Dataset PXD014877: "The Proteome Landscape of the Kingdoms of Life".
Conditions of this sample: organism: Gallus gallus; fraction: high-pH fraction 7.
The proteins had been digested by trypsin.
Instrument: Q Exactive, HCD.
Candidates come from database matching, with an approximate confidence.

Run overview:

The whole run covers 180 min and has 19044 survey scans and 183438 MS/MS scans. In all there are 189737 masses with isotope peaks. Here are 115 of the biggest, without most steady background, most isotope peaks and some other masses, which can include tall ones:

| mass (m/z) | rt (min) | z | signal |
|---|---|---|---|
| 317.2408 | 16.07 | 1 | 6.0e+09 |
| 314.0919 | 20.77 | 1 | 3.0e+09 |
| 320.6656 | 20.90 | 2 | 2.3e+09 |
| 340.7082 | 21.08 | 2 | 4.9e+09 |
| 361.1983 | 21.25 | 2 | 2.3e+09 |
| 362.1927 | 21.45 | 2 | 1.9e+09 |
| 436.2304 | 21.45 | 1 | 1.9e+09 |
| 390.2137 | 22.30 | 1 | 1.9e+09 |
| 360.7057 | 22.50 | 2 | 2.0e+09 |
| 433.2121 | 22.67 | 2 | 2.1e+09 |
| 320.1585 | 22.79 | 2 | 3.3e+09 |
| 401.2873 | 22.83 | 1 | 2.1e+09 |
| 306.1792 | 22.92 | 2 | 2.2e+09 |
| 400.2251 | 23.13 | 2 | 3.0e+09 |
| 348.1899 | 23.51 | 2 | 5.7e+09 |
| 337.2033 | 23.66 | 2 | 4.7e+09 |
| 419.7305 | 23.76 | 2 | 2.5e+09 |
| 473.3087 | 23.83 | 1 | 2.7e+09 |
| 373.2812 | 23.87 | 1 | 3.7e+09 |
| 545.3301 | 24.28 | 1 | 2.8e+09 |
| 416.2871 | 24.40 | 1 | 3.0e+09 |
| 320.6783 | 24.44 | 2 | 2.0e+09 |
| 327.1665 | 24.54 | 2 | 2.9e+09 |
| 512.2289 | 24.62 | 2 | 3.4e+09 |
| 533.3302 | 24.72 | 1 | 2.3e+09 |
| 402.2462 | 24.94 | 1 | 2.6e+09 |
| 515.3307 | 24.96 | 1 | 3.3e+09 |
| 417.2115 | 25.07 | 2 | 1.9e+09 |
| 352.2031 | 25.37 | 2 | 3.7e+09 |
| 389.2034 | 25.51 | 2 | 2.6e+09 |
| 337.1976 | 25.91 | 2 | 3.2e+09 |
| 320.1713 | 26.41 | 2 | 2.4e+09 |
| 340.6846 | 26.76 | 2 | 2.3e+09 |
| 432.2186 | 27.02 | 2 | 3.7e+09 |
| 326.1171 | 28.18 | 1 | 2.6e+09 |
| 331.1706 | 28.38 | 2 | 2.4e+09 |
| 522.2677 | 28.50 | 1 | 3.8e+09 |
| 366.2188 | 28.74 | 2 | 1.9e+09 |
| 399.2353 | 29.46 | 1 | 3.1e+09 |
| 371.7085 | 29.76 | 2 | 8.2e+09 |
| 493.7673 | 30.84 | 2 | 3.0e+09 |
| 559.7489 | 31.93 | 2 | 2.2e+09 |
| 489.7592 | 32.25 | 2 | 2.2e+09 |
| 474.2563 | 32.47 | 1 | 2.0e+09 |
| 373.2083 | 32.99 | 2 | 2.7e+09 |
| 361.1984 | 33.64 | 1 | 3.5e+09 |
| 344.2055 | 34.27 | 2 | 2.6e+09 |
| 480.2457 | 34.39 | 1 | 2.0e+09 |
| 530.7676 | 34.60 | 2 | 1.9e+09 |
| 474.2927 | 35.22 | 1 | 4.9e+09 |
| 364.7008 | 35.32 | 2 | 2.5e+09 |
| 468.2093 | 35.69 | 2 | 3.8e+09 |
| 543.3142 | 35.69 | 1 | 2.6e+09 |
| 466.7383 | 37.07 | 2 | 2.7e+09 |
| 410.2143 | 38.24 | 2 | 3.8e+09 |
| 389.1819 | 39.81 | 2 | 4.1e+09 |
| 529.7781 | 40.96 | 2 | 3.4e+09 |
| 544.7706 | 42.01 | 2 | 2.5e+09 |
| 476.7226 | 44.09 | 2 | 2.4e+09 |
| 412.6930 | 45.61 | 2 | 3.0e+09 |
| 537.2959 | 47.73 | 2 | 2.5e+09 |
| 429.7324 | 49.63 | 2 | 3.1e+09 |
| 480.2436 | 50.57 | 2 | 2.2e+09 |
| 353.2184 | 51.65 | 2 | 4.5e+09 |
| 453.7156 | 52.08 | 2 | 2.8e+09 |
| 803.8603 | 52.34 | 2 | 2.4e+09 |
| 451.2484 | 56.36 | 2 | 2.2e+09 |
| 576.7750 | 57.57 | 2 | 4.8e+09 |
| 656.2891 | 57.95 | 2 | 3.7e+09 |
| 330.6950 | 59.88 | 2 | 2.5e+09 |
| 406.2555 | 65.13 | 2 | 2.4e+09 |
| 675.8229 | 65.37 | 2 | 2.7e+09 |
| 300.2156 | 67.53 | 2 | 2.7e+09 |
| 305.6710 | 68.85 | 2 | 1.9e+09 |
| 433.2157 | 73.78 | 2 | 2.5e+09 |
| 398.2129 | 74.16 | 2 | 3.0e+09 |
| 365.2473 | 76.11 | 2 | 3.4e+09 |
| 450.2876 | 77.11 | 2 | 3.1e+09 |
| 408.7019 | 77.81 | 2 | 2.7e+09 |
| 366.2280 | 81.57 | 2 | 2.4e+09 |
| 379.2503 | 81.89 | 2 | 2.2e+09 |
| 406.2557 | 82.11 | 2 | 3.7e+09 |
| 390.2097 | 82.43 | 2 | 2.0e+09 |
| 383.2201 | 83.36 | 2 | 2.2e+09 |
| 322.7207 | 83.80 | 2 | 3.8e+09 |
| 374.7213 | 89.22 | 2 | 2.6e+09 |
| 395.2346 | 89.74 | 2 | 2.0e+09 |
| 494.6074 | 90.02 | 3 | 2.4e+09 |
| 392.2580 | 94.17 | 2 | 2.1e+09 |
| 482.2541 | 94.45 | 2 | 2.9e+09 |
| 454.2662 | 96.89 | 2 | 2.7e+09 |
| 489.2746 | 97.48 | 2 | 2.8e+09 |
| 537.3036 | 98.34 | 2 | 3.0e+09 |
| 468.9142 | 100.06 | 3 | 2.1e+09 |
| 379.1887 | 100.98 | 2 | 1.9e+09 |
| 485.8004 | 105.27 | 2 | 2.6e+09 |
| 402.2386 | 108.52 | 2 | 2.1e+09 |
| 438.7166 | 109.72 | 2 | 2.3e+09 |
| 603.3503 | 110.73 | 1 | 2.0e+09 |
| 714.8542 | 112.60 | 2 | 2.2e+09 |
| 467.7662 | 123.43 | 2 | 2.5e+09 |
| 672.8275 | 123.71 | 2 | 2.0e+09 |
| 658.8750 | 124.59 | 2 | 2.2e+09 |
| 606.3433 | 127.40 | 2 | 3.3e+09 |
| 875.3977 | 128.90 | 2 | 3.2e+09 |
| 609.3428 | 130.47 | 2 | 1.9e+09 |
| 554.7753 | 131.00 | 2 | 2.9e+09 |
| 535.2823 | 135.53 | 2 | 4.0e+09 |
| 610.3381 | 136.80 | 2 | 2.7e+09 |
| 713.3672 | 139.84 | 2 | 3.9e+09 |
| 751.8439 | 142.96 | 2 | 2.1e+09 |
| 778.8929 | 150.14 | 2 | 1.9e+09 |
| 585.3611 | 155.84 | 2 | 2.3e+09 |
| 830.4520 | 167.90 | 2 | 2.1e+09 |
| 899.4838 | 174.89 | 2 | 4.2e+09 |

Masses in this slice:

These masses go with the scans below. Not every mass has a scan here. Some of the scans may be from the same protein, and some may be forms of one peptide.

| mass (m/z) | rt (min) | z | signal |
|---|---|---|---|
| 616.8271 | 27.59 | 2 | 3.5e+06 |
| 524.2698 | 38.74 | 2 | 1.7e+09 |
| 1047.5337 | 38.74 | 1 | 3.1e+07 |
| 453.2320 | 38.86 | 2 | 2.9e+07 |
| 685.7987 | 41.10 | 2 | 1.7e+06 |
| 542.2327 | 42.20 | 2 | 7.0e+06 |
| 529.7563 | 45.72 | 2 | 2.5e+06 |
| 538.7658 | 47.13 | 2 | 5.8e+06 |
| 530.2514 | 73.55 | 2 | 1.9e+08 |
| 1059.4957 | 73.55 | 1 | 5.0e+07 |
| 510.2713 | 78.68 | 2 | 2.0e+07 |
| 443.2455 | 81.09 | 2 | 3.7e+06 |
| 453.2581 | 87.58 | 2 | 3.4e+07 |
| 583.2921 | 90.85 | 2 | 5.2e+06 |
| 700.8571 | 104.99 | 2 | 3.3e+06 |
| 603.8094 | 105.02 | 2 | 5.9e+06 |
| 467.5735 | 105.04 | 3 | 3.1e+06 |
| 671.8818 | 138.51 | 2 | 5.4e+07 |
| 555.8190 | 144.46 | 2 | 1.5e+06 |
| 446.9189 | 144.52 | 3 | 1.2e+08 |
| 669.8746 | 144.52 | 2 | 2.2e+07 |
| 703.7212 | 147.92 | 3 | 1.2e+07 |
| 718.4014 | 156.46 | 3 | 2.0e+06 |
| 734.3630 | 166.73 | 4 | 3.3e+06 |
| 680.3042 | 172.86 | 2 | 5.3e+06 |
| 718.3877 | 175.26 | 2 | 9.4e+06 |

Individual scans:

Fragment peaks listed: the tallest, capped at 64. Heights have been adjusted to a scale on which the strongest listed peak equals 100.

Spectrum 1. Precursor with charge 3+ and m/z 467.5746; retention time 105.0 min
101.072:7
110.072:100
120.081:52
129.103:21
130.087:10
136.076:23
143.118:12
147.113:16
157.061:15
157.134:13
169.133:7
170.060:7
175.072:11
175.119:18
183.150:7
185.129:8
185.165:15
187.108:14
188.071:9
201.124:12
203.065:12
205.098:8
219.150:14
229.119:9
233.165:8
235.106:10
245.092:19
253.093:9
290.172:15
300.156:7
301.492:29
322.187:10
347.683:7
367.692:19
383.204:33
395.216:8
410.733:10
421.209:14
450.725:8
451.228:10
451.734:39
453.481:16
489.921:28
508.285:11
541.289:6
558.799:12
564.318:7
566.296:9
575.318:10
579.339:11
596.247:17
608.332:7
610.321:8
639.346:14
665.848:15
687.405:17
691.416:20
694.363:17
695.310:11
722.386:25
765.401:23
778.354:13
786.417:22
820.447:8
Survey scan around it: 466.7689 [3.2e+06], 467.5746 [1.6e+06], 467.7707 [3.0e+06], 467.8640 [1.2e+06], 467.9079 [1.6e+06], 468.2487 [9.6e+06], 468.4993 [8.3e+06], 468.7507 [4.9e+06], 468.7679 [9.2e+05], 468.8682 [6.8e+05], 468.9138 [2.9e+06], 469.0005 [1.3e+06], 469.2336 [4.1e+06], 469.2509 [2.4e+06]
What it could be:
1. SDVEAIFSK[Carbamidomethyl]YGK [very weak, 35%]
Protein: Heterogeneous nuclear ribonucleoproteins C1/C2 (HNRNPC, P07910, Homo sapiens) (or a close relative), if the peptide is right
Peak identities:
y1 147.113
y5 639.346
y6 786.417
b2 203.065
y1-18 129.103
y1-17 130.087
y2-17 187.108
y9-18^2 541.289
a2 175.072
imm F 120.081
imm Y 136.076

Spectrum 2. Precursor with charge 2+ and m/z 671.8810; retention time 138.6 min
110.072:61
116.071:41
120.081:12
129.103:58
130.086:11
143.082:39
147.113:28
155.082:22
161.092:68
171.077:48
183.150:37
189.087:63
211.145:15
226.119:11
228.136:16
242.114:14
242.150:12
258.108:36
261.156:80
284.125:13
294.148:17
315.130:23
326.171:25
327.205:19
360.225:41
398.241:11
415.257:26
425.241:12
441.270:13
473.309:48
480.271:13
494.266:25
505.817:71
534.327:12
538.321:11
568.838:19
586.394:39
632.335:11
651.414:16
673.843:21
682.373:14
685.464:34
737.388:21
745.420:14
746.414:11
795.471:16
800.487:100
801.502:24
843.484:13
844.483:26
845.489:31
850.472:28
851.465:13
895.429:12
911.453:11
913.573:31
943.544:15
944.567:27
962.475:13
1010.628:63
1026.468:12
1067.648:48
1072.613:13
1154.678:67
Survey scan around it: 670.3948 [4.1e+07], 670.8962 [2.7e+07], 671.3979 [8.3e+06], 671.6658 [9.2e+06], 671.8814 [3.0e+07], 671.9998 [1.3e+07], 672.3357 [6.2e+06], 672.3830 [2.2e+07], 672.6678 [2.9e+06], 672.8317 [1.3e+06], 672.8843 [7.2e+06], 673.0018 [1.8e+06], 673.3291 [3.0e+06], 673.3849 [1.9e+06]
What it could be:
1. STSGPIDVLLVNK [very strong, 99%]
Protein: E2F transcription factor 4 (E2F4, Q5ZJU1)
Peak identities:
y1 147.113
y2 261.156
y3 360.225
y4 473.309
y5 586.394
y6 685.464
y7 800.487
y8 913.573
y9 1010.628
y9^2 505.817
y10 1067.648
y10^2 534.327
y11 1154.678
b2 189.087
y1-18 129.103
y1-17 130.086
y11-18^2 568.838
b2-18 171.077
b3-18 258.108
b4-18 315.130
a2 161.092
internal-GP 155.082
internal-PI-28 183.150
internal-PI 211.145
internal-SGP 242.114
internal-PID 326.171
internal-LVN 327.205
internal-PIDV 425.241
internal-IDVL 441.270
internal-PIDVL 538.321
Further peaks fit a co-eluting peptide: KPGEPIDLHMVEIMEM[Oxidation]K [z=3] - y2 294.148, b7 737.388, b8 850.472, y7 895.429, y8 1026.468

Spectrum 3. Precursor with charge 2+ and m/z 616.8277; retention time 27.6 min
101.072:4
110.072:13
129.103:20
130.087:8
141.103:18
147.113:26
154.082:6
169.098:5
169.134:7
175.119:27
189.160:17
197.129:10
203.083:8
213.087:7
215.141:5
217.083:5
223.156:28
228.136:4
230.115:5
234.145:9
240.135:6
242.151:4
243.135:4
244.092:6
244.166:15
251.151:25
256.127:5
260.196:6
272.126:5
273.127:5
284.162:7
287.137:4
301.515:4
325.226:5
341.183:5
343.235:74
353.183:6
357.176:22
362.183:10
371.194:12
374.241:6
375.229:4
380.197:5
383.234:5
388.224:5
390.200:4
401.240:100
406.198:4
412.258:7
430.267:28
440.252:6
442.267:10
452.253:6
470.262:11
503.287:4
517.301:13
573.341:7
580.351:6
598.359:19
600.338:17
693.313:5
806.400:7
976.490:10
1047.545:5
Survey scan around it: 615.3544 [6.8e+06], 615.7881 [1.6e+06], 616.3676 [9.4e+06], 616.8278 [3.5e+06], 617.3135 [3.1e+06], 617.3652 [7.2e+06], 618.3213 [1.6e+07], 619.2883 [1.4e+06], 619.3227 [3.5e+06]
What it could be:
1. K[Carbamidomethyl]AAVISAEGDSK [very weak, 35%]
Protein: Prohibitin 1 (PHB1, P84173), if the peptide is right
Peak identities:
y1 147.113
y2 234.145
y4 406.198
y7 693.313
y8 806.400
y10 976.490
y11 1047.545
y1-18 129.103
y1-17 130.087
b2-17 240.135

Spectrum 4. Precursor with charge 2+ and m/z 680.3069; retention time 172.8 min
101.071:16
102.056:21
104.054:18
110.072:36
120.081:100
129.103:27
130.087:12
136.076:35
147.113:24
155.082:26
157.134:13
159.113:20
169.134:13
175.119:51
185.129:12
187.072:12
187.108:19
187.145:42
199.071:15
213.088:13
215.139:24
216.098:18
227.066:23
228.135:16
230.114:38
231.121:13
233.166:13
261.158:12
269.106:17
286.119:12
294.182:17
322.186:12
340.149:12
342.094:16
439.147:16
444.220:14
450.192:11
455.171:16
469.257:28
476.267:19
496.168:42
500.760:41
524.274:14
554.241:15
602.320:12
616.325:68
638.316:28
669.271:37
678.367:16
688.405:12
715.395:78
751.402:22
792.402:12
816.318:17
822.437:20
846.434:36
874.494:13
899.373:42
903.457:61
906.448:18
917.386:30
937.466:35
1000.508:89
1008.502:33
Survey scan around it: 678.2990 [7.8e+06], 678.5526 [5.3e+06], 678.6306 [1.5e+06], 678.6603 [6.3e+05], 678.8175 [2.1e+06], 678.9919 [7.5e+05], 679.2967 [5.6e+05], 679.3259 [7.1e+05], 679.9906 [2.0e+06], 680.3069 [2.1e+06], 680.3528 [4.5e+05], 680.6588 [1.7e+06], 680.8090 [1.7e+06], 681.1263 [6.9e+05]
What it could be:
1. EDDPGMVFFFR [very strong, 99%]
Protein: Required for meiotic nuclear division 1 homolog (RMND1, A0A8V0XT25)
Peak identities:
y1 175.119
y2 322.186
y3 469.257
y4 616.325
y5 715.395
y6 846.434
y7 903.457
y8 1000.508
y8^2 500.760
b2-18 227.066
b3-18 342.094
b4-18 439.147
b5-18 496.168
a1 102.056
internal-PG 155.082
internal-DP 213.088
imm M 104.054
imm F 120.081
Further peaks fit a co-eluting peptide: MHDAVDFTLADAINTEFK [z=3] - y1 147.113, b2 269.106, y2 294.182, b4 455.171, y4 524.274, b5 554.241, y5 638.316, b6 669.271, y6 751.402, y7 822.437, b8 917.386, y8 937.466, y9 1008.502

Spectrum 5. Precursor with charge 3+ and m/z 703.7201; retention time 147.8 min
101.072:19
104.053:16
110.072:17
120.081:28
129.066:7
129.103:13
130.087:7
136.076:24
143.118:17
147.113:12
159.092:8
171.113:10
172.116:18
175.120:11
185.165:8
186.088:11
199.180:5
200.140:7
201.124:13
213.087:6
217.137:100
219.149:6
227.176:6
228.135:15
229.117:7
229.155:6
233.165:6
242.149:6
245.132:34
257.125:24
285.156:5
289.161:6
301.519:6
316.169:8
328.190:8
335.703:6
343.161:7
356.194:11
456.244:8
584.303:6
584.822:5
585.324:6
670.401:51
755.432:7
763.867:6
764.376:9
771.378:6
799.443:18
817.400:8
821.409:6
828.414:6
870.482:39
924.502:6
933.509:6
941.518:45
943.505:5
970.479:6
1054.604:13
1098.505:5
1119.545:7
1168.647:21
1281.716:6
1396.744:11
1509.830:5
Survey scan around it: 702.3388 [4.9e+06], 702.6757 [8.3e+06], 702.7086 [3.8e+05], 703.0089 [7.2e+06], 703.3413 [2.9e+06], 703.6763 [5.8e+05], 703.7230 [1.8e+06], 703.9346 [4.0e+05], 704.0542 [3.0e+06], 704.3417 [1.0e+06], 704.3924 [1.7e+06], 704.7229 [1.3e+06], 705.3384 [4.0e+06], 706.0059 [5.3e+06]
What it could be:
1. MIAGQVLDINLAAEPK[Carbamidomethyl]VNR [moderate, 70%]
Protein: Heterogeneous nuclear ribonucleoproteins C1/C2 (HNRNPC, P07910, Homo sapiens), if the peptide is right
Peak identities:
y1 175.120
y2 289.161
y5 670.401
y5^2 335.703
y6 799.443
y7 870.482
y9 1054.604
y10^2 584.822
y11 1281.716
y12 1396.744
y13 1509.830
y13^2 755.432
b2 245.132
b3 316.169
b8 828.414
b9 941.518
b11 1168.647
b9-17 924.502
a2 217.137
internal-AG 129.066
internal-GQ 186.088
internal-QV-28 200.140
internal-LD-28 201.124
internal-QV 228.135
internal-LD 229.117
internal-IAG 242.149
internal-AGQ 257.125
internal-GQV 285.156
internal-VLD 328.190
internal-DIN 343.161
internal-AGQV 356.194
internal-QVLD 456.244
imm Q 101.072
imm M 104.053
y10^2+i 585.324

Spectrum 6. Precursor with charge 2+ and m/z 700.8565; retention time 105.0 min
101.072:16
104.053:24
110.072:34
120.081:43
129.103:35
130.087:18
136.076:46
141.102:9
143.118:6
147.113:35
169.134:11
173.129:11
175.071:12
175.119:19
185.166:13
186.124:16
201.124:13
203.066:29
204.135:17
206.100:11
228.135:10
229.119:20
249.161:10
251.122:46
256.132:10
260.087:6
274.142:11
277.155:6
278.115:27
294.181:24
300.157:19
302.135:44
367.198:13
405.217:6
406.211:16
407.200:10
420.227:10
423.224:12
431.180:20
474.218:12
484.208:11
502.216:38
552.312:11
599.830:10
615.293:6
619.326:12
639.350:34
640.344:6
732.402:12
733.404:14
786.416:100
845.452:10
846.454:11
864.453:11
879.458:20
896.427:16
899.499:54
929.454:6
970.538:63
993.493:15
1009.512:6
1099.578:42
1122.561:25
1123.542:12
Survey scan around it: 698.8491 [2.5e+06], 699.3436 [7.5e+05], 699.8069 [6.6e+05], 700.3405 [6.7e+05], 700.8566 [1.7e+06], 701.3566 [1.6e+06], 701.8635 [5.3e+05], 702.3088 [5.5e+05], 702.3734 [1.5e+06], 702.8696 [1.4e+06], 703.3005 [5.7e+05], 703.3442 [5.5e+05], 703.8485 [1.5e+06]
What it could be:
1. SDVEAIFSK[Carbamidomethyl]YGK [strong, 90%]
Protein: Heterogeneous nuclear ribonucleoproteins C1/C2 (HNRNPC, P07910, Homo sapiens) (or a close relative)
Peak identities:
y1 147.113
y2 204.135
y3 367.198
y4 552.312
y5 639.350
y6 786.416
y7 899.499
y8 970.538
y9 1099.578
y10^2 599.830
b2 203.066
b3 302.135
b4 431.180
b5 502.216
y1-18 129.103
y1-17 130.087
y2-18 186.124
b5-18 484.208
a2 175.071
a3 274.142
a5 474.218
internal-VE-28 201.124
internal-VE 229.119
internal-VEA 300.157
internal-K[Carbamidomethyl]YG 406.211
internal-FSK[Carbamidomethyl] 420.227
imm F 120.081
imm Y 136.076

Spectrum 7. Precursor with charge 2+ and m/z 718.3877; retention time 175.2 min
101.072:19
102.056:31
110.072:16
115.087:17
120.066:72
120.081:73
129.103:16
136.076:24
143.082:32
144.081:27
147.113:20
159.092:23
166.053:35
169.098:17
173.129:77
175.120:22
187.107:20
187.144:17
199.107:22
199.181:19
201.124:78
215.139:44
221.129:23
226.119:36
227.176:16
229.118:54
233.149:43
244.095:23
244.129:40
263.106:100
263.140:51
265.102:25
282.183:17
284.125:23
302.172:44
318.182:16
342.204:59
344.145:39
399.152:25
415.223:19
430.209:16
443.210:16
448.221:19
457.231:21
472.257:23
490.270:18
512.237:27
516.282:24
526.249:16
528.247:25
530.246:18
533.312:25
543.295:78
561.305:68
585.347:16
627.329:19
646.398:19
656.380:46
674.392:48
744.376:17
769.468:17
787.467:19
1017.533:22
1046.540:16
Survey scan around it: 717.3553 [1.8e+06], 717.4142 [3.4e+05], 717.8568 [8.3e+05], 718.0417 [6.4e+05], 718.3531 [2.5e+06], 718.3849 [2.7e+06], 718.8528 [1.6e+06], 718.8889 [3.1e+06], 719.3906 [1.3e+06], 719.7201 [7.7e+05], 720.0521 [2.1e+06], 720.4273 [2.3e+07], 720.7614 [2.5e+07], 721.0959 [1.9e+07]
What it could be:
1. AATFGLILDDVSLT [very strong, 99%]
Protein: Prohibitin 1 (PHB1, P84173)
Peak identities:
y1 120.066
y2 233.149
b2 143.082
b3 244.129
b5 448.221
b6 561.305
b7 674.392
b8 787.467
b10 1017.533
y1-18 102.056
y2-18 215.139
y3-18 302.172
y7-18 744.376
b3-18 226.119
b5-18 430.209
b6-18 543.295
b7-18 656.380
b8-18 769.468
a2 115.087
a6 533.312
a7 646.398
internal-FGL 318.182
internal-ILD 342.204
internal-LDD 344.145
internal-DVSL 415.223
internal-ILDD 457.231
imm F 120.081

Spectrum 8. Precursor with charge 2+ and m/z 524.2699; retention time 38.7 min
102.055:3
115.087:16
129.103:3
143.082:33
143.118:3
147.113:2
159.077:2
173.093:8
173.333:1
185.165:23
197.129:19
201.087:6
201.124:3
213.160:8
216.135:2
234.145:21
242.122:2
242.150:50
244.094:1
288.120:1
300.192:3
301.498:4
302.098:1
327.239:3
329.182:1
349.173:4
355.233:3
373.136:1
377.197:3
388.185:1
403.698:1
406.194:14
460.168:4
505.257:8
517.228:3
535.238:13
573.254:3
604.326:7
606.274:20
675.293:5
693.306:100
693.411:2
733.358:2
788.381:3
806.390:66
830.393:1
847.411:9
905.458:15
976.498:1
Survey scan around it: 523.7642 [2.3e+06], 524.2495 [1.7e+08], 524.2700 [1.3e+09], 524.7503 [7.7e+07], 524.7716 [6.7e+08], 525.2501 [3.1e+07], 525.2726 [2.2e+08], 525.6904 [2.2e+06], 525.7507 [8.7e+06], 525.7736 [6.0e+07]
What it could be:
1. AAVISAEGDSK [very strong, 99%]
Protein: Prohibitin 1 (PHB1, P84173)
Peak identities:
y1 147.113
y2 234.145
y3 349.173
y4 406.194
y5 535.238
y6 606.274
y7 693.306
y8 806.390
y8^2 403.698
y9 905.458
y10 976.498
b2 143.082
b3 242.150
b4 355.233
y1-18 129.103
y2-18 216.135
y4-18 388.185
y5-18 517.228
y7-18 675.293
y8-18 788.381
a2 115.087
a4 327.239
internal-SA 159.077
internal-AE-28 173.093
internal-VI-28 185.165
internal-AE 201.087
internal-IS 201.124
internal-VI 213.160
internal-SAE 288.120
internal-VIS 300.192
internal-EGD 302.098
internal-AEGD 373.136
imm E 102.055

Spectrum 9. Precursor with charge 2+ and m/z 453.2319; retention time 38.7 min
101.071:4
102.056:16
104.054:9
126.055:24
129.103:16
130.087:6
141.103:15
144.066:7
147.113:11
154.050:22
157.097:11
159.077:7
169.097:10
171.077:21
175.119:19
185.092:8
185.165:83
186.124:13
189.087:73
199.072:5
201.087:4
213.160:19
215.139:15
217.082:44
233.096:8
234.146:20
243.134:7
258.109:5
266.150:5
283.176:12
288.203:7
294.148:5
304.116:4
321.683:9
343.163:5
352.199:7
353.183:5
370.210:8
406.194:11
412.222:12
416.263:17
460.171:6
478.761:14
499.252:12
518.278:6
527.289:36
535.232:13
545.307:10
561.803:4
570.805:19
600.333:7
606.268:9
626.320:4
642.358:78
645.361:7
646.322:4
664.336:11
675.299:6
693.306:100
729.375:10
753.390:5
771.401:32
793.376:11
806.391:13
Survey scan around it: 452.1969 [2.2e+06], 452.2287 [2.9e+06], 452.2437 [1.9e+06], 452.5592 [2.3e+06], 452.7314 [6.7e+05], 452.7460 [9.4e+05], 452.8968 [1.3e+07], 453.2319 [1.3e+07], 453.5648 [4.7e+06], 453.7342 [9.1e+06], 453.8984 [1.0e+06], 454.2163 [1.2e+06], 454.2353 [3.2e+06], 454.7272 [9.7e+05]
Compared with scan 8, this peptide measures about 142.08 Da lighter. The peaks in common include that scan's y1, y2, y4, y5, y6, y7 and y8. Shifted by that mass: scan 8's b4 to 213.160 (b2 here).
What it could be:
1. VISAEGDSK [very strong, 99%]
Protein: Prohibitin 1 (PHB1, P84173)
Peak identities:
y1 147.113
y2 234.146
y4 406.194
y5 535.232
y6 606.268
y7 693.306
y8 806.391
b2 213.160
y1-18 129.103
y1-17 130.087
y7-18 675.299
a2 185.165
internal-AEG 258.109
imm E 102.056

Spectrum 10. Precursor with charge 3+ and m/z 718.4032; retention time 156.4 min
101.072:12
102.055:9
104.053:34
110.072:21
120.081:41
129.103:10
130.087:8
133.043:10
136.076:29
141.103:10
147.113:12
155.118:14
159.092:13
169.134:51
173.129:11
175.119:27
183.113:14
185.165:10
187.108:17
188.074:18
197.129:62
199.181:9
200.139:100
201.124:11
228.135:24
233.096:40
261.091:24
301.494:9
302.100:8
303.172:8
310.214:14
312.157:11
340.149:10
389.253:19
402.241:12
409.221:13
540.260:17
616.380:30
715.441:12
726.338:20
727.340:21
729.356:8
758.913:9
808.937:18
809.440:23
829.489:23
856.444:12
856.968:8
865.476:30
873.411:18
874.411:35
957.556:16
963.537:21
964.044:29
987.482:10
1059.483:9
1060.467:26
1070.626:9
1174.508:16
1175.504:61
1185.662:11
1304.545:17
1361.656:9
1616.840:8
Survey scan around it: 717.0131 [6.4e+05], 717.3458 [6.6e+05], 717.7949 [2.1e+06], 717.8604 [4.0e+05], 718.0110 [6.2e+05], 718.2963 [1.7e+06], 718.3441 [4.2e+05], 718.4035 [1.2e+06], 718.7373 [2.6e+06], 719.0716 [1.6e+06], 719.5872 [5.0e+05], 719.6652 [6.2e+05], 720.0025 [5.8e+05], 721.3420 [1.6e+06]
What it could be:
1. NIPVITGSK[Carboxymethyl]DLQNVNITLR [moderate, 70%]
Protein: Prohibitin 1 (PHB1, P84173), if the peptide is right
Peak identities:
y1 175.119
y3 389.253
y5 616.380
y6 715.441
y7 829.489
y8 957.556
y9 1070.626
y10 1185.662
y14 1616.840
y14^2 808.937
y15^2 865.476
y17^2 963.537
b2 228.135
y15-17^2 856.968
a2 200.139
internal-IPV 310.214
imm Q 101.072
y14^2+i 809.440
y17^2+i 964.044

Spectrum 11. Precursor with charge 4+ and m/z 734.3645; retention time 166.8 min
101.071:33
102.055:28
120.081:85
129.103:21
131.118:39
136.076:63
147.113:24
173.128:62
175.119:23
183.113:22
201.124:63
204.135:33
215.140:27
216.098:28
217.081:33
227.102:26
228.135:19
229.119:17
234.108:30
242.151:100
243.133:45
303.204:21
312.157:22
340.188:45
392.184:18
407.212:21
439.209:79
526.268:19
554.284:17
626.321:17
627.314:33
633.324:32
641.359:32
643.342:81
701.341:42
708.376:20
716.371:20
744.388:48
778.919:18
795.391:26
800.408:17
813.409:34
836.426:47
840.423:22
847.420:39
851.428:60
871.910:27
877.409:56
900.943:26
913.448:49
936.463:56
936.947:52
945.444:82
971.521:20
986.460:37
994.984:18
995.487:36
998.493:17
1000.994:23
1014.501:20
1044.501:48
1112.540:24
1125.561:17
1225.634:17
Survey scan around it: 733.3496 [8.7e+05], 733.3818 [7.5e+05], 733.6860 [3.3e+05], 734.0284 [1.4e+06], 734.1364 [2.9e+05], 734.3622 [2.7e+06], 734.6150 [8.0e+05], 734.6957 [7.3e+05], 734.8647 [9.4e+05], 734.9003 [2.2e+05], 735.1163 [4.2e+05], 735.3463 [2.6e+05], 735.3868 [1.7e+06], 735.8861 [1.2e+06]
What it could be:
1. LQLDYVDVVFANRPDPNTPM[Oxidation]EETVR [strong, 90%]
Protein: Voltage-gated potassium channel subunit beta-2 (KCNAB2, A0A8V0ZHI6)
Peak identities:
y1 175.119
y7 877.409
y7^2 439.209
y15^2 871.910
y16^2 945.444
y17^2 994.984
b2 242.151
b5 633.324
b7 847.420
y7-64 813.409
y7-64^2 407.212
y10-64 1125.561
y16-64^2 913.448
y17-17^2 986.460
internal-LDY 392.184
imm Q 101.071
imm E 102.055
imm F 120.081
imm Y 136.076
y17^2+i 995.487

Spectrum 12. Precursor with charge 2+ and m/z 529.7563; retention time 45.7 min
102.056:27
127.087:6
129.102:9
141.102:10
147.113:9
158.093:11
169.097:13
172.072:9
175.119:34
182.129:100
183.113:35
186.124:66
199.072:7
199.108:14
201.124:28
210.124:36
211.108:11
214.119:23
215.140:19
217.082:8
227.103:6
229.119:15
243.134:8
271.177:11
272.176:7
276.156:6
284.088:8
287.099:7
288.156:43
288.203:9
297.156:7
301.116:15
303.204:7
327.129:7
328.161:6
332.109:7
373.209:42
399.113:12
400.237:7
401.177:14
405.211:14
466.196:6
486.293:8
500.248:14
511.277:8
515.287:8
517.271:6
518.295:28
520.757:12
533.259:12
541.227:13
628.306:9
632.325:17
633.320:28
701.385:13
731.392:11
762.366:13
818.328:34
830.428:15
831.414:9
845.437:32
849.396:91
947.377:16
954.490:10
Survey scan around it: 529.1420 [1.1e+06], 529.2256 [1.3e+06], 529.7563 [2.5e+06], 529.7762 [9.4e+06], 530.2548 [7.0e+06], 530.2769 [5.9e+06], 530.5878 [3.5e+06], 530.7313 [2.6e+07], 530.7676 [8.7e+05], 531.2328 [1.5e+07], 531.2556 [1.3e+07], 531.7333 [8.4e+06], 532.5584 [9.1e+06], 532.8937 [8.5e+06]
What it could be: unassigned

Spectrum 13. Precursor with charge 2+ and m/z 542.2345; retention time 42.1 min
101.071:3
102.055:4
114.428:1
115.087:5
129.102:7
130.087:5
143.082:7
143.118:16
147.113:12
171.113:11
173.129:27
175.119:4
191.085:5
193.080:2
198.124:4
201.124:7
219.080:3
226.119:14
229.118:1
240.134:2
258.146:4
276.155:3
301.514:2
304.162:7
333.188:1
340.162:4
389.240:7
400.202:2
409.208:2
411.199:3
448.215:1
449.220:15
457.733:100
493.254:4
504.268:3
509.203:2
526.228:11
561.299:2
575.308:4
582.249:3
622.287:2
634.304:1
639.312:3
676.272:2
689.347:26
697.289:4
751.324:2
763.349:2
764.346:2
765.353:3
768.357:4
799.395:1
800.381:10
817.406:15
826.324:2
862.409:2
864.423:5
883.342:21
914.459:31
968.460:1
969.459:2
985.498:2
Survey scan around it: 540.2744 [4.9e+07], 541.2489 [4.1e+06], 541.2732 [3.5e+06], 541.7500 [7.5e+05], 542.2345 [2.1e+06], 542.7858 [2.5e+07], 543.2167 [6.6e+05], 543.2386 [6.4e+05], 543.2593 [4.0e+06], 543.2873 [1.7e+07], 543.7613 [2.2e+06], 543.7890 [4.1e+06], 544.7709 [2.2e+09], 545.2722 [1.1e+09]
What it could be:
1. SIGEDYDER [strong, 85%]
Protein: Prohibitin 1 (PHB1, P84173)
Peak identities:
y1 175.119
y2 304.162
y4 582.249
y6 826.324
y7 883.342
b2 201.124
b3 258.146
b3-18 240.134
a2 173.129
imm E 102.055

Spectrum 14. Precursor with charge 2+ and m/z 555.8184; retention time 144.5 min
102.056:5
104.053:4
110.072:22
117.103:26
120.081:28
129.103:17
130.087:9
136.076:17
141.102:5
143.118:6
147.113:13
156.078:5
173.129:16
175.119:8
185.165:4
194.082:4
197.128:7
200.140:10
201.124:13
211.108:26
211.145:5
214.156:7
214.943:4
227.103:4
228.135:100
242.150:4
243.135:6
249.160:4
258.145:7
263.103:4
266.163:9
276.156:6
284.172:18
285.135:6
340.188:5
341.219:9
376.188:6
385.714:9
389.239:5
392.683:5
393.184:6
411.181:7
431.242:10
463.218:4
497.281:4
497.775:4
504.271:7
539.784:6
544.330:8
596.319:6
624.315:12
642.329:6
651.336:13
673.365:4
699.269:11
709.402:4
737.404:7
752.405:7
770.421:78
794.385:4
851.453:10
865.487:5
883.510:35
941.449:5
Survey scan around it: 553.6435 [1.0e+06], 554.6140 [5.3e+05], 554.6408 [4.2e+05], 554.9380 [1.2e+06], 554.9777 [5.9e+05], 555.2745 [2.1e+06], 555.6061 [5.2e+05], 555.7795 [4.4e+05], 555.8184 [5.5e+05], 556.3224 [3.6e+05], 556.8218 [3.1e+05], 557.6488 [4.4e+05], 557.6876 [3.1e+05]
What it could be:
1. VQLPELFHK [very strong, 99%]
Protein: Voltage-gated potassium channel subunit beta-2 (KCNAB2, A0A8V0ZHI6)
Peak identities:
y1 147.113
y2 284.172
y3 431.242
y4 544.330
y5 673.365
y6 770.421
y6^2 385.714
y7 883.510
b2 228.135
b3 341.219
y1-18 129.103
y1-17 130.087
y2-18 266.163
y6-18 752.405
y7-18 865.487
y8-18^2 497.281
y8-17^2 497.775
b2-17 211.108
a2 200.140
internal-LP 211.145
internal-QL-28 214.156
internal-PE 227.103
internal-QL 242.150
internal-EL 243.135
internal-FH 285.135
internal-LPE 340.188
internal-PELFH 624.315
imm E 102.056
imm H 110.072
imm F 120.081

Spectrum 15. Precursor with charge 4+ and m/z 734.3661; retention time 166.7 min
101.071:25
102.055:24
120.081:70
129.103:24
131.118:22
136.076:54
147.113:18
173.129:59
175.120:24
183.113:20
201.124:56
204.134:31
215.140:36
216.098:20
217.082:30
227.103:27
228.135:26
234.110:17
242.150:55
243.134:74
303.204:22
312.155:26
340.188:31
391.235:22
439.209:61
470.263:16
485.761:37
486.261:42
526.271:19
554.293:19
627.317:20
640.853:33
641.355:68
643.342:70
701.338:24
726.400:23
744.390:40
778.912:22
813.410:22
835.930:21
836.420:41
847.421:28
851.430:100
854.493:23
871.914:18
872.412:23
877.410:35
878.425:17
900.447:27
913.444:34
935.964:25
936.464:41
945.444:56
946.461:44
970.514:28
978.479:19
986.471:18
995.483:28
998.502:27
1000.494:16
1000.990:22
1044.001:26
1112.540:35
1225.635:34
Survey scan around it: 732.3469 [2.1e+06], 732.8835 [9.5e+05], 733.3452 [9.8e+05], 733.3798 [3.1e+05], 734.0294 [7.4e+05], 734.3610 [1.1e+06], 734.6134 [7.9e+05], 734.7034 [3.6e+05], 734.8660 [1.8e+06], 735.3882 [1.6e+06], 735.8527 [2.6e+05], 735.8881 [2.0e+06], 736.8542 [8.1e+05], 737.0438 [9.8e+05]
The same precursor as scan 11 and at about the same time. Recurring here: scan 11's b2, b7, y1, y7, y7^2, y15^2 and y16^2.
What it could be:
1. LQLDYVDVVFANRPDPNTPM[Oxidation]EETVR [strong, 90%]
Protein: Voltage-gated potassium channel subunit beta-2 (KCNAB2, A0A8V0ZHI6)
Peak identities:
y1 175.120
y7 877.410
y7^2 439.209
y15^2 871.914
y16^2 945.444
b2 242.150
b4 470.263
b7 847.421
y7-64 813.410
y16-64^2 913.444
y17-17^2 986.471
imm Q 101.071
imm E 102.055
imm F 120.081
imm Y 136.076
y15^2+i 872.412

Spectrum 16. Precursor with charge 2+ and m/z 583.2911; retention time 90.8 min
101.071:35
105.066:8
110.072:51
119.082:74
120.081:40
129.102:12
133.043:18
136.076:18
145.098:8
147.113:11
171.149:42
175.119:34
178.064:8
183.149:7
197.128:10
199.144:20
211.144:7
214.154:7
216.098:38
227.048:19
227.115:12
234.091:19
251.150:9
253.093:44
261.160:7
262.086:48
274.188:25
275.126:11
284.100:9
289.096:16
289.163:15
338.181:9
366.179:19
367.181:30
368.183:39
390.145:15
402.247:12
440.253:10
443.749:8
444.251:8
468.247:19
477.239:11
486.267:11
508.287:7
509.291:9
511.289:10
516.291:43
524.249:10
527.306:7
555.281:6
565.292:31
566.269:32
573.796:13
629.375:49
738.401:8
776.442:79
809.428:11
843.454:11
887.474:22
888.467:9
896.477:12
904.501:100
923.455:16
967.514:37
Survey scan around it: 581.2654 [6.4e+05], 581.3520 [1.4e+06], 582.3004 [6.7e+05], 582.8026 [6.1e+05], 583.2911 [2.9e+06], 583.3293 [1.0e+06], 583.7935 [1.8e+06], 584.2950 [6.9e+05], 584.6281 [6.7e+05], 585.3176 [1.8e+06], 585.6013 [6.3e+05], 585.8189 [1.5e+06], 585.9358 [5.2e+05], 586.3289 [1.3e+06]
What it could be:
1. TC[Carbamidomethyl]QFLNINR [very strong, 99%]
Protein: Required for meiotic nuclear division 1 homolog (RMND1, A0A8V0XT25)
Peak identities:
y1 175.119
y2 289.163
y3 402.247
y4 516.291
y5 629.375
y6 776.442
y7 904.501
b2 262.086
b3 390.145
y7-17 887.474
a2 234.091
imm Q 101.071
imm F 120.081
imm C(cam) 133.043

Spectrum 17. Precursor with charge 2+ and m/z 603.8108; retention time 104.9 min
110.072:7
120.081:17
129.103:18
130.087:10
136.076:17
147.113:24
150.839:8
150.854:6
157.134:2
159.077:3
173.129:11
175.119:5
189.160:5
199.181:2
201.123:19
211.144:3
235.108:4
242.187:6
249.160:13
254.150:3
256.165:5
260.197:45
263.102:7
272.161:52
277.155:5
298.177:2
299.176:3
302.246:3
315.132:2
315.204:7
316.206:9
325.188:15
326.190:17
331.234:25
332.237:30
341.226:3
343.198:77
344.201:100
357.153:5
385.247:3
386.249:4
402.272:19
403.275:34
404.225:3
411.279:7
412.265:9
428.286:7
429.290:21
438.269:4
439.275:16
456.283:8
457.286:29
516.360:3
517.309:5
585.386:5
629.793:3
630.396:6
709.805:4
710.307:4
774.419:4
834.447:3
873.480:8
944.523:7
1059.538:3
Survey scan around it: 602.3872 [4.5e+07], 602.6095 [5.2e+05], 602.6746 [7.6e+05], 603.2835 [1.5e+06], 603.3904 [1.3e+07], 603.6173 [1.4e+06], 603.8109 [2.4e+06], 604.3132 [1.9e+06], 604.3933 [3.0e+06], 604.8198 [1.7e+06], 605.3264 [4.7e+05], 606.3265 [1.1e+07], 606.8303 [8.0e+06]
What it could be:
1. FDAGE[Carbamidomethyl]LITQR [weak, 40%]
Protein: Prohibitin 1 (PHB1, P84173), if the peptide is right
Peak identities:
y1 175.119
y3 404.225
y4 517.309
y5 630.396
y7 873.480
y8 944.523
y9 1059.538
b2 263.102
a2 235.108
imm F 120.081

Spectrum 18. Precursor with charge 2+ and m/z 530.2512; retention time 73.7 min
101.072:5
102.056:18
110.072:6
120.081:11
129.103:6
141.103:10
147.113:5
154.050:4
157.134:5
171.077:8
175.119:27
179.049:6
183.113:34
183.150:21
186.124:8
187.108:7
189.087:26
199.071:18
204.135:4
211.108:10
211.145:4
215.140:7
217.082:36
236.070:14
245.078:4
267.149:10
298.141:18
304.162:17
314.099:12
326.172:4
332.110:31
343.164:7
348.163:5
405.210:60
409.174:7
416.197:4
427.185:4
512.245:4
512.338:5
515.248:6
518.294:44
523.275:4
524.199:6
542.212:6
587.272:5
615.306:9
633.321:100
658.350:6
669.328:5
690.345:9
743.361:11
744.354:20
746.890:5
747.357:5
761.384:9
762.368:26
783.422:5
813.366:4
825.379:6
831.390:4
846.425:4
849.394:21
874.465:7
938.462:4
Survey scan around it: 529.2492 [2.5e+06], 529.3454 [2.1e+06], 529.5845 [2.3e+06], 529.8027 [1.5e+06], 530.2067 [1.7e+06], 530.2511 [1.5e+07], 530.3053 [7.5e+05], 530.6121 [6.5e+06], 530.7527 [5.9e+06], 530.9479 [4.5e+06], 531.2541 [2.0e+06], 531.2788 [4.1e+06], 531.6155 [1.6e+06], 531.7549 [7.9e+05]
What it could be:
1. [Gln->pyro-Glu]-QVSEDLTER [very strong, 99%]
Protein: Prohibitin 1 (PHB1, P84173)
Peak identities:
y1 175.119
y2 304.162
y3 405.210
y4 518.294
y5 633.321
y6 762.368
y7 849.394
b2 211.108
b3 298.141
b4 427.185
b5 542.212
y5-18 615.306
y6-18 744.354
y7-18 831.390
y7-18^2 416.197
b4-18 409.174
b5-18 524.199
a2 183.113
internal-VS 187.108
internal-SE-28 189.087
internal-SE-18 199.071
internal-LT 215.140
internal-SE 217.082
internal-ED 245.078
internal-SED-18 314.099
internal-SED 332.110
imm Q 101.072
imm E 102.056

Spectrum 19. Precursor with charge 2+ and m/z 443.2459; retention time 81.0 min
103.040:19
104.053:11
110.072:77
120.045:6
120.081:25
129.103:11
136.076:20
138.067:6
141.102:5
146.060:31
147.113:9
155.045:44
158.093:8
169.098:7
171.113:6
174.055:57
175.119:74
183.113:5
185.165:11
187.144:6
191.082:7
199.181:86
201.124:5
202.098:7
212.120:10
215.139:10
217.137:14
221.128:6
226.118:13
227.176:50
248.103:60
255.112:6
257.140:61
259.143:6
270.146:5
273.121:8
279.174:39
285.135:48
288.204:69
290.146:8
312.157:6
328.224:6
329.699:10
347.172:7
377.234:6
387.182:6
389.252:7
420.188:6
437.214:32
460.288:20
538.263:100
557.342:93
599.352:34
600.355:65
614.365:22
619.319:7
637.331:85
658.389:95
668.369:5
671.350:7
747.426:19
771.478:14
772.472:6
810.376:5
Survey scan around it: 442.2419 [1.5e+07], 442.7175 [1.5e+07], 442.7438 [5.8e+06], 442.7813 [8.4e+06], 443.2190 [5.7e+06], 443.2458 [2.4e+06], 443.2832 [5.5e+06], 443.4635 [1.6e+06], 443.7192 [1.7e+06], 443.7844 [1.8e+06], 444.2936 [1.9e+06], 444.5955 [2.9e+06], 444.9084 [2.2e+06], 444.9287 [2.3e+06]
What it could be: unassigned

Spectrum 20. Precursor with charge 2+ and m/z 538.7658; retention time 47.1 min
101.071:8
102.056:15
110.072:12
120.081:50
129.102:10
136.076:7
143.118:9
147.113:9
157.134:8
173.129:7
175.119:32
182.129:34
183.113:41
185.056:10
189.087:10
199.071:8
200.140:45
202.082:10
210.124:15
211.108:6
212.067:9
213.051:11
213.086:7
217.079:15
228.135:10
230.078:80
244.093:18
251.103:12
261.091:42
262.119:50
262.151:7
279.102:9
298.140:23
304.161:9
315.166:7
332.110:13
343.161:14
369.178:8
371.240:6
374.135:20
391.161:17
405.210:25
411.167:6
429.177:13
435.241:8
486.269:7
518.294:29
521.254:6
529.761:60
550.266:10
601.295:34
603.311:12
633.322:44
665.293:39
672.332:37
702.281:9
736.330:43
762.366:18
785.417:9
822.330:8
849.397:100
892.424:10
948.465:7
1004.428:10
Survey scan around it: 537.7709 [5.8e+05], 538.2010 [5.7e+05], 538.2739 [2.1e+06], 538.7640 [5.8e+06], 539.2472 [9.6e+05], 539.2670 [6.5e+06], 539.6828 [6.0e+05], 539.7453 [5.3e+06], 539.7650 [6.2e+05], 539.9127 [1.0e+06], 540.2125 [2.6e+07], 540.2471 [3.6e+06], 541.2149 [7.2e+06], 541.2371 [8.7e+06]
Relative to scan 18, the neutral mass is about 17.03 Da heavier. Shared peaks include scan 18's y1, y2, y3, y4, y5, y6 and y7. Shifted by that mass: that scan's b2 to 228.135, b3 to 315.166.
What it could be:
1. QVSEDLTER [very strong, 99%]
Protein: Prohibitin 1 (PHB1, P84173)
Peak identities:
y1 175.119
y2 304.161
y3 405.210
y4 518.294
y5 633.322
y6 762.366
y7 849.397
y8 948.465
b2 228.135
b3 315.166
b2-18 210.124
b2-17 211.108
b3-17 298.140
a1 101.071
a2 200.140
p-18^2 529.761
internal-SED 332.110
imm E 102.056

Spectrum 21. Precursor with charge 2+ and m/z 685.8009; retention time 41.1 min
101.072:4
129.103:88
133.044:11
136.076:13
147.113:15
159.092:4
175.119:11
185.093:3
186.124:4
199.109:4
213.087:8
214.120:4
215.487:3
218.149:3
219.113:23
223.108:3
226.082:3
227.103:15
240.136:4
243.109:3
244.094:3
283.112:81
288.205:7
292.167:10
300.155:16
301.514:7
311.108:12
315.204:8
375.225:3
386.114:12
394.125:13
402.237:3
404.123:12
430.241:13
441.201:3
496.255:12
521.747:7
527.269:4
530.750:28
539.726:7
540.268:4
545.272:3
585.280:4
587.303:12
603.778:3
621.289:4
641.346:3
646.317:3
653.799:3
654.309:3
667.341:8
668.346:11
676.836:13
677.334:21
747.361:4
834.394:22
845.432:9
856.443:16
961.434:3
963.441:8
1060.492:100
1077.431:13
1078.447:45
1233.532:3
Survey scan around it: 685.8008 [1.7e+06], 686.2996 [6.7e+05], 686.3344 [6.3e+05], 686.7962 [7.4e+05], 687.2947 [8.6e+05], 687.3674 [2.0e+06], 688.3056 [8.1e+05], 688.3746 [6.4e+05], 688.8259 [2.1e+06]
What it could be:
1. M[Oxidation]YPESTTDSPAR [strong, 95%]
Protein: Voltage-gated potassium channel subunit beta-2 (KCNAB2, A0A8V0ZHI6)
Peak identities:
y1 175.119
y4 430.241
y5 545.272
y6 646.317
y7 747.361
y8 834.394
y9 963.441
y10 1060.492
y10^2 530.750
b2 311.108
y10-18^2 521.747
a2 283.112
p-64^2 653.799
imm Y 136.076

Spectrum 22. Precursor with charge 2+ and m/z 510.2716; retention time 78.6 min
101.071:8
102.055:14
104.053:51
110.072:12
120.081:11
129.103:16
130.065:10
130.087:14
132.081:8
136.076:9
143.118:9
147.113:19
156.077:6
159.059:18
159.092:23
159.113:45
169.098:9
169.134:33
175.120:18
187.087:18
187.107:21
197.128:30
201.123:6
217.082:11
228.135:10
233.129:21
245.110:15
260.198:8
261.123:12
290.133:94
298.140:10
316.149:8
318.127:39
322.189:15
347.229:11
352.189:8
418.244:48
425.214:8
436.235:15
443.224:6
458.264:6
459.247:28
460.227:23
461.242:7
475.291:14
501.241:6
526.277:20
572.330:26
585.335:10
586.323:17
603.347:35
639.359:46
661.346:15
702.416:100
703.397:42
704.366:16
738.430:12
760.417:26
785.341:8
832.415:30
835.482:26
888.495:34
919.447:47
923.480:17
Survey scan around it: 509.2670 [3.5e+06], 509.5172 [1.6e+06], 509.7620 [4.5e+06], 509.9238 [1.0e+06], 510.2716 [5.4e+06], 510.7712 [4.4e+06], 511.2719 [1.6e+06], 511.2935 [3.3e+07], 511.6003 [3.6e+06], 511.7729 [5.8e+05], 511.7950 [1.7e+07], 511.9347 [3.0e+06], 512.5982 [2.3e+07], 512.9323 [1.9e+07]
What it could be:
1. MWVQQSIK [very strong, 99%]
Protein: E2F transcription factor 4 (E2F4, Q5ZJU1)
Peak identities:
y1 147.113
y2 260.198
y3 347.229
y4 475.291
y5 603.347
y6 702.416
y7 888.495
b2 318.127
y1-18 129.103
y1-17 130.087
y4-17 458.264
y5-18 585.335
y5-17 586.323
y7-17^2 436.235
a2 290.133
internal-VQQS 443.224
imm Q 101.071
imm M 104.053
imm W 159.092

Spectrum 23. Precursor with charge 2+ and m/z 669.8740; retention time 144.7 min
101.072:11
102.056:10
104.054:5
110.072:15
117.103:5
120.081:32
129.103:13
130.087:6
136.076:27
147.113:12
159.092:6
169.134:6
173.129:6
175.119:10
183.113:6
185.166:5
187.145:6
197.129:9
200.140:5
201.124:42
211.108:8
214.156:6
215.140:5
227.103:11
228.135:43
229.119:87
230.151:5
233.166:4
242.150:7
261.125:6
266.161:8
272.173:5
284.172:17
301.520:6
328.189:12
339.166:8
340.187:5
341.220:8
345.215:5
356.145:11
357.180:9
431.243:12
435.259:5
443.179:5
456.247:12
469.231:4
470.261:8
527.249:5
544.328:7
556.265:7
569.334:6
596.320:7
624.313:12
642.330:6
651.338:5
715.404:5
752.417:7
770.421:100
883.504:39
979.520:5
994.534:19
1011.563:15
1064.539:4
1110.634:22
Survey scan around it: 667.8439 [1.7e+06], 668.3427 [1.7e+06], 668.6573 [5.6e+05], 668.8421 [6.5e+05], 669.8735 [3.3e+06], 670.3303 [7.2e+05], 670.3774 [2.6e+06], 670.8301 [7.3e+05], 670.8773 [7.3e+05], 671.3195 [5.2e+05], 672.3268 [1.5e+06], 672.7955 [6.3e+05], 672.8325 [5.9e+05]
Against scan 14, this peptide measures about 228.11 Da heavier. Recurring here: that scan's y1, y2, y3, y4, y6 and y7. Moved by the same mass: that scan's b2 to 456.247 (b4 here), b3 to 569.334 (b5 here).
What it could be:
1. VEVQLPELFHK [very strong, 99%]
Protein: Voltage-gated potassium channel subunit beta-2 (KCNAB2, A0A8V0ZHI6)
Peak identities:
y1 147.113
y2 284.172
y3 431.243
y4 544.328
y6 770.421
y7 883.504
y8 1011.563
y9 1110.634
b2 229.119
b3 328.189
b4 456.247
b5 569.334
y1-18 129.103
y1-17 130.087
y2-18 266.161
y6-18 752.417
y8-17 994.534
b2-18 211.108
a2 201.124
internal-VQ-28 200.140
internal-QL-28 214.156
internal-PE 227.103
internal-VQ 228.135
internal-QL 242.150
internal-EVQ-18 339.166
internal-LPE 340.187
internal-VQL 341.220
internal-EVQ 357.180
internal-EVQL 470.261
internal-PELFH 624.313
imm Q 101.072
imm E 102.056
imm H 110.072
imm F 120.081

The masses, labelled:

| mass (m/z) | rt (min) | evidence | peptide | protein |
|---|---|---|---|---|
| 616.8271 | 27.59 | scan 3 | K[Carbamidomethyl]AAVISAEGDSK (only a guess) | PHB1, if the peptide is right |
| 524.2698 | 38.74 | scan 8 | AAVISAEGDSK | PHB1 |
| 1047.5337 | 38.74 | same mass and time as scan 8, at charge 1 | AAVISAEGDSK | PHB1 |
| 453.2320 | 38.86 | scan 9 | VISAEGDSK | PHB1 |
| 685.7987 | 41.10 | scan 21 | M[Oxidation]YPESTTDSPAR | KCNAB2 |
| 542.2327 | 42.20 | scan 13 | SIGEDYDER | PHB1 |
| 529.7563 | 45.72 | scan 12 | no label | - |
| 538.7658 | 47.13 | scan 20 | QVSEDLTER | PHB1 |
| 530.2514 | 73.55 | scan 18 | [Gln->pyro-Glu]-QVSEDLTER | PHB1 |
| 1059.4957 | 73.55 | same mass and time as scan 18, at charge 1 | [Gln->pyro-Glu]-QVSEDLTER | PHB1 |
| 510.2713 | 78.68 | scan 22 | MWVQQSIK | E2F4 |
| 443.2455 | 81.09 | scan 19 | no label | - |
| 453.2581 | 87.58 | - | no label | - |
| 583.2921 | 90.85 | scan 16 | TC[Carbamidomethyl]QFLNINR | RMND1 |
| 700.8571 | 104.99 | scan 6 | SDVEAIFSK[Carbamidomethyl]YGK | HNRNPC (or a close relative) |
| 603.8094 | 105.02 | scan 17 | FDAGE[Carbamidomethyl]LITQR (only a guess) | PHB1, if the peptide is right |
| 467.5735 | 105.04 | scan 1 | SDVEAIFSK[Carbamidomethyl]YGK (only a guess) | HNRNPC (or a close relative), if the peptide is right |
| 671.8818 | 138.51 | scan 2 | STSGPIDVLLVNK | E2F4 |
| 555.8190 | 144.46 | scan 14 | VQLPELFHK | KCNAB2 |
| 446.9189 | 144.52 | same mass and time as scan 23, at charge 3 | VEVQLPELFHK | KCNAB2 |
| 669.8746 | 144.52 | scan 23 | VEVQLPELFHK | KCNAB2 |
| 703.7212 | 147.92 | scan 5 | MIAGQVLDINLAAEPK[Carbamidomethyl]VNR (uncertain) | HNRNPC, if the peptide is right |
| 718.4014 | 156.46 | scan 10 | NIPVITGSK[Carboxymethyl]DLQNVNITLR (uncertain) | PHB1, if the peptide is right |
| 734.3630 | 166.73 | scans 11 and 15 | LQLDYVDVVFANRPDPNTPM[Oxidation]EETVR | KCNAB2 |
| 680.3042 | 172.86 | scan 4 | EDDPGMVFFFR | RMND1 |
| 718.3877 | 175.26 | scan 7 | AATFGLILDDVSLT | PHB1 |

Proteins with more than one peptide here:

- Scans 2 and 22: 2 peptides of E2F transcription factor 4 (E2F4, Q5ZJU1). These scans cover residues 133-140 and 199-211 of its 414 residues.
- Scans 4 and 16: 2 peptides of Required for meiotic nuclear division 1 homolog (RMND1, A0A8V0XT25). These scans cover residues 229-239 and 398-406 of its 458 residues.
- Scans 7, 8, 9, 13, 18 and 20: 5 peptides of Prohibitin 1 (PHB1, P84173). These scans cover residues 109-117, 149-171 and 209-219 of its 272 residues. Scans 3, 10 and 17 may belong here too.
- Scans 11, 14, 15, 21 and 23: 4 peptides of Voltage-gated potassium channel subunit beta-2 (KCNAB2, A0A8V0ZHI6). These scans cover residues 1-12, 133-157 and 211-221 of its 358 residues.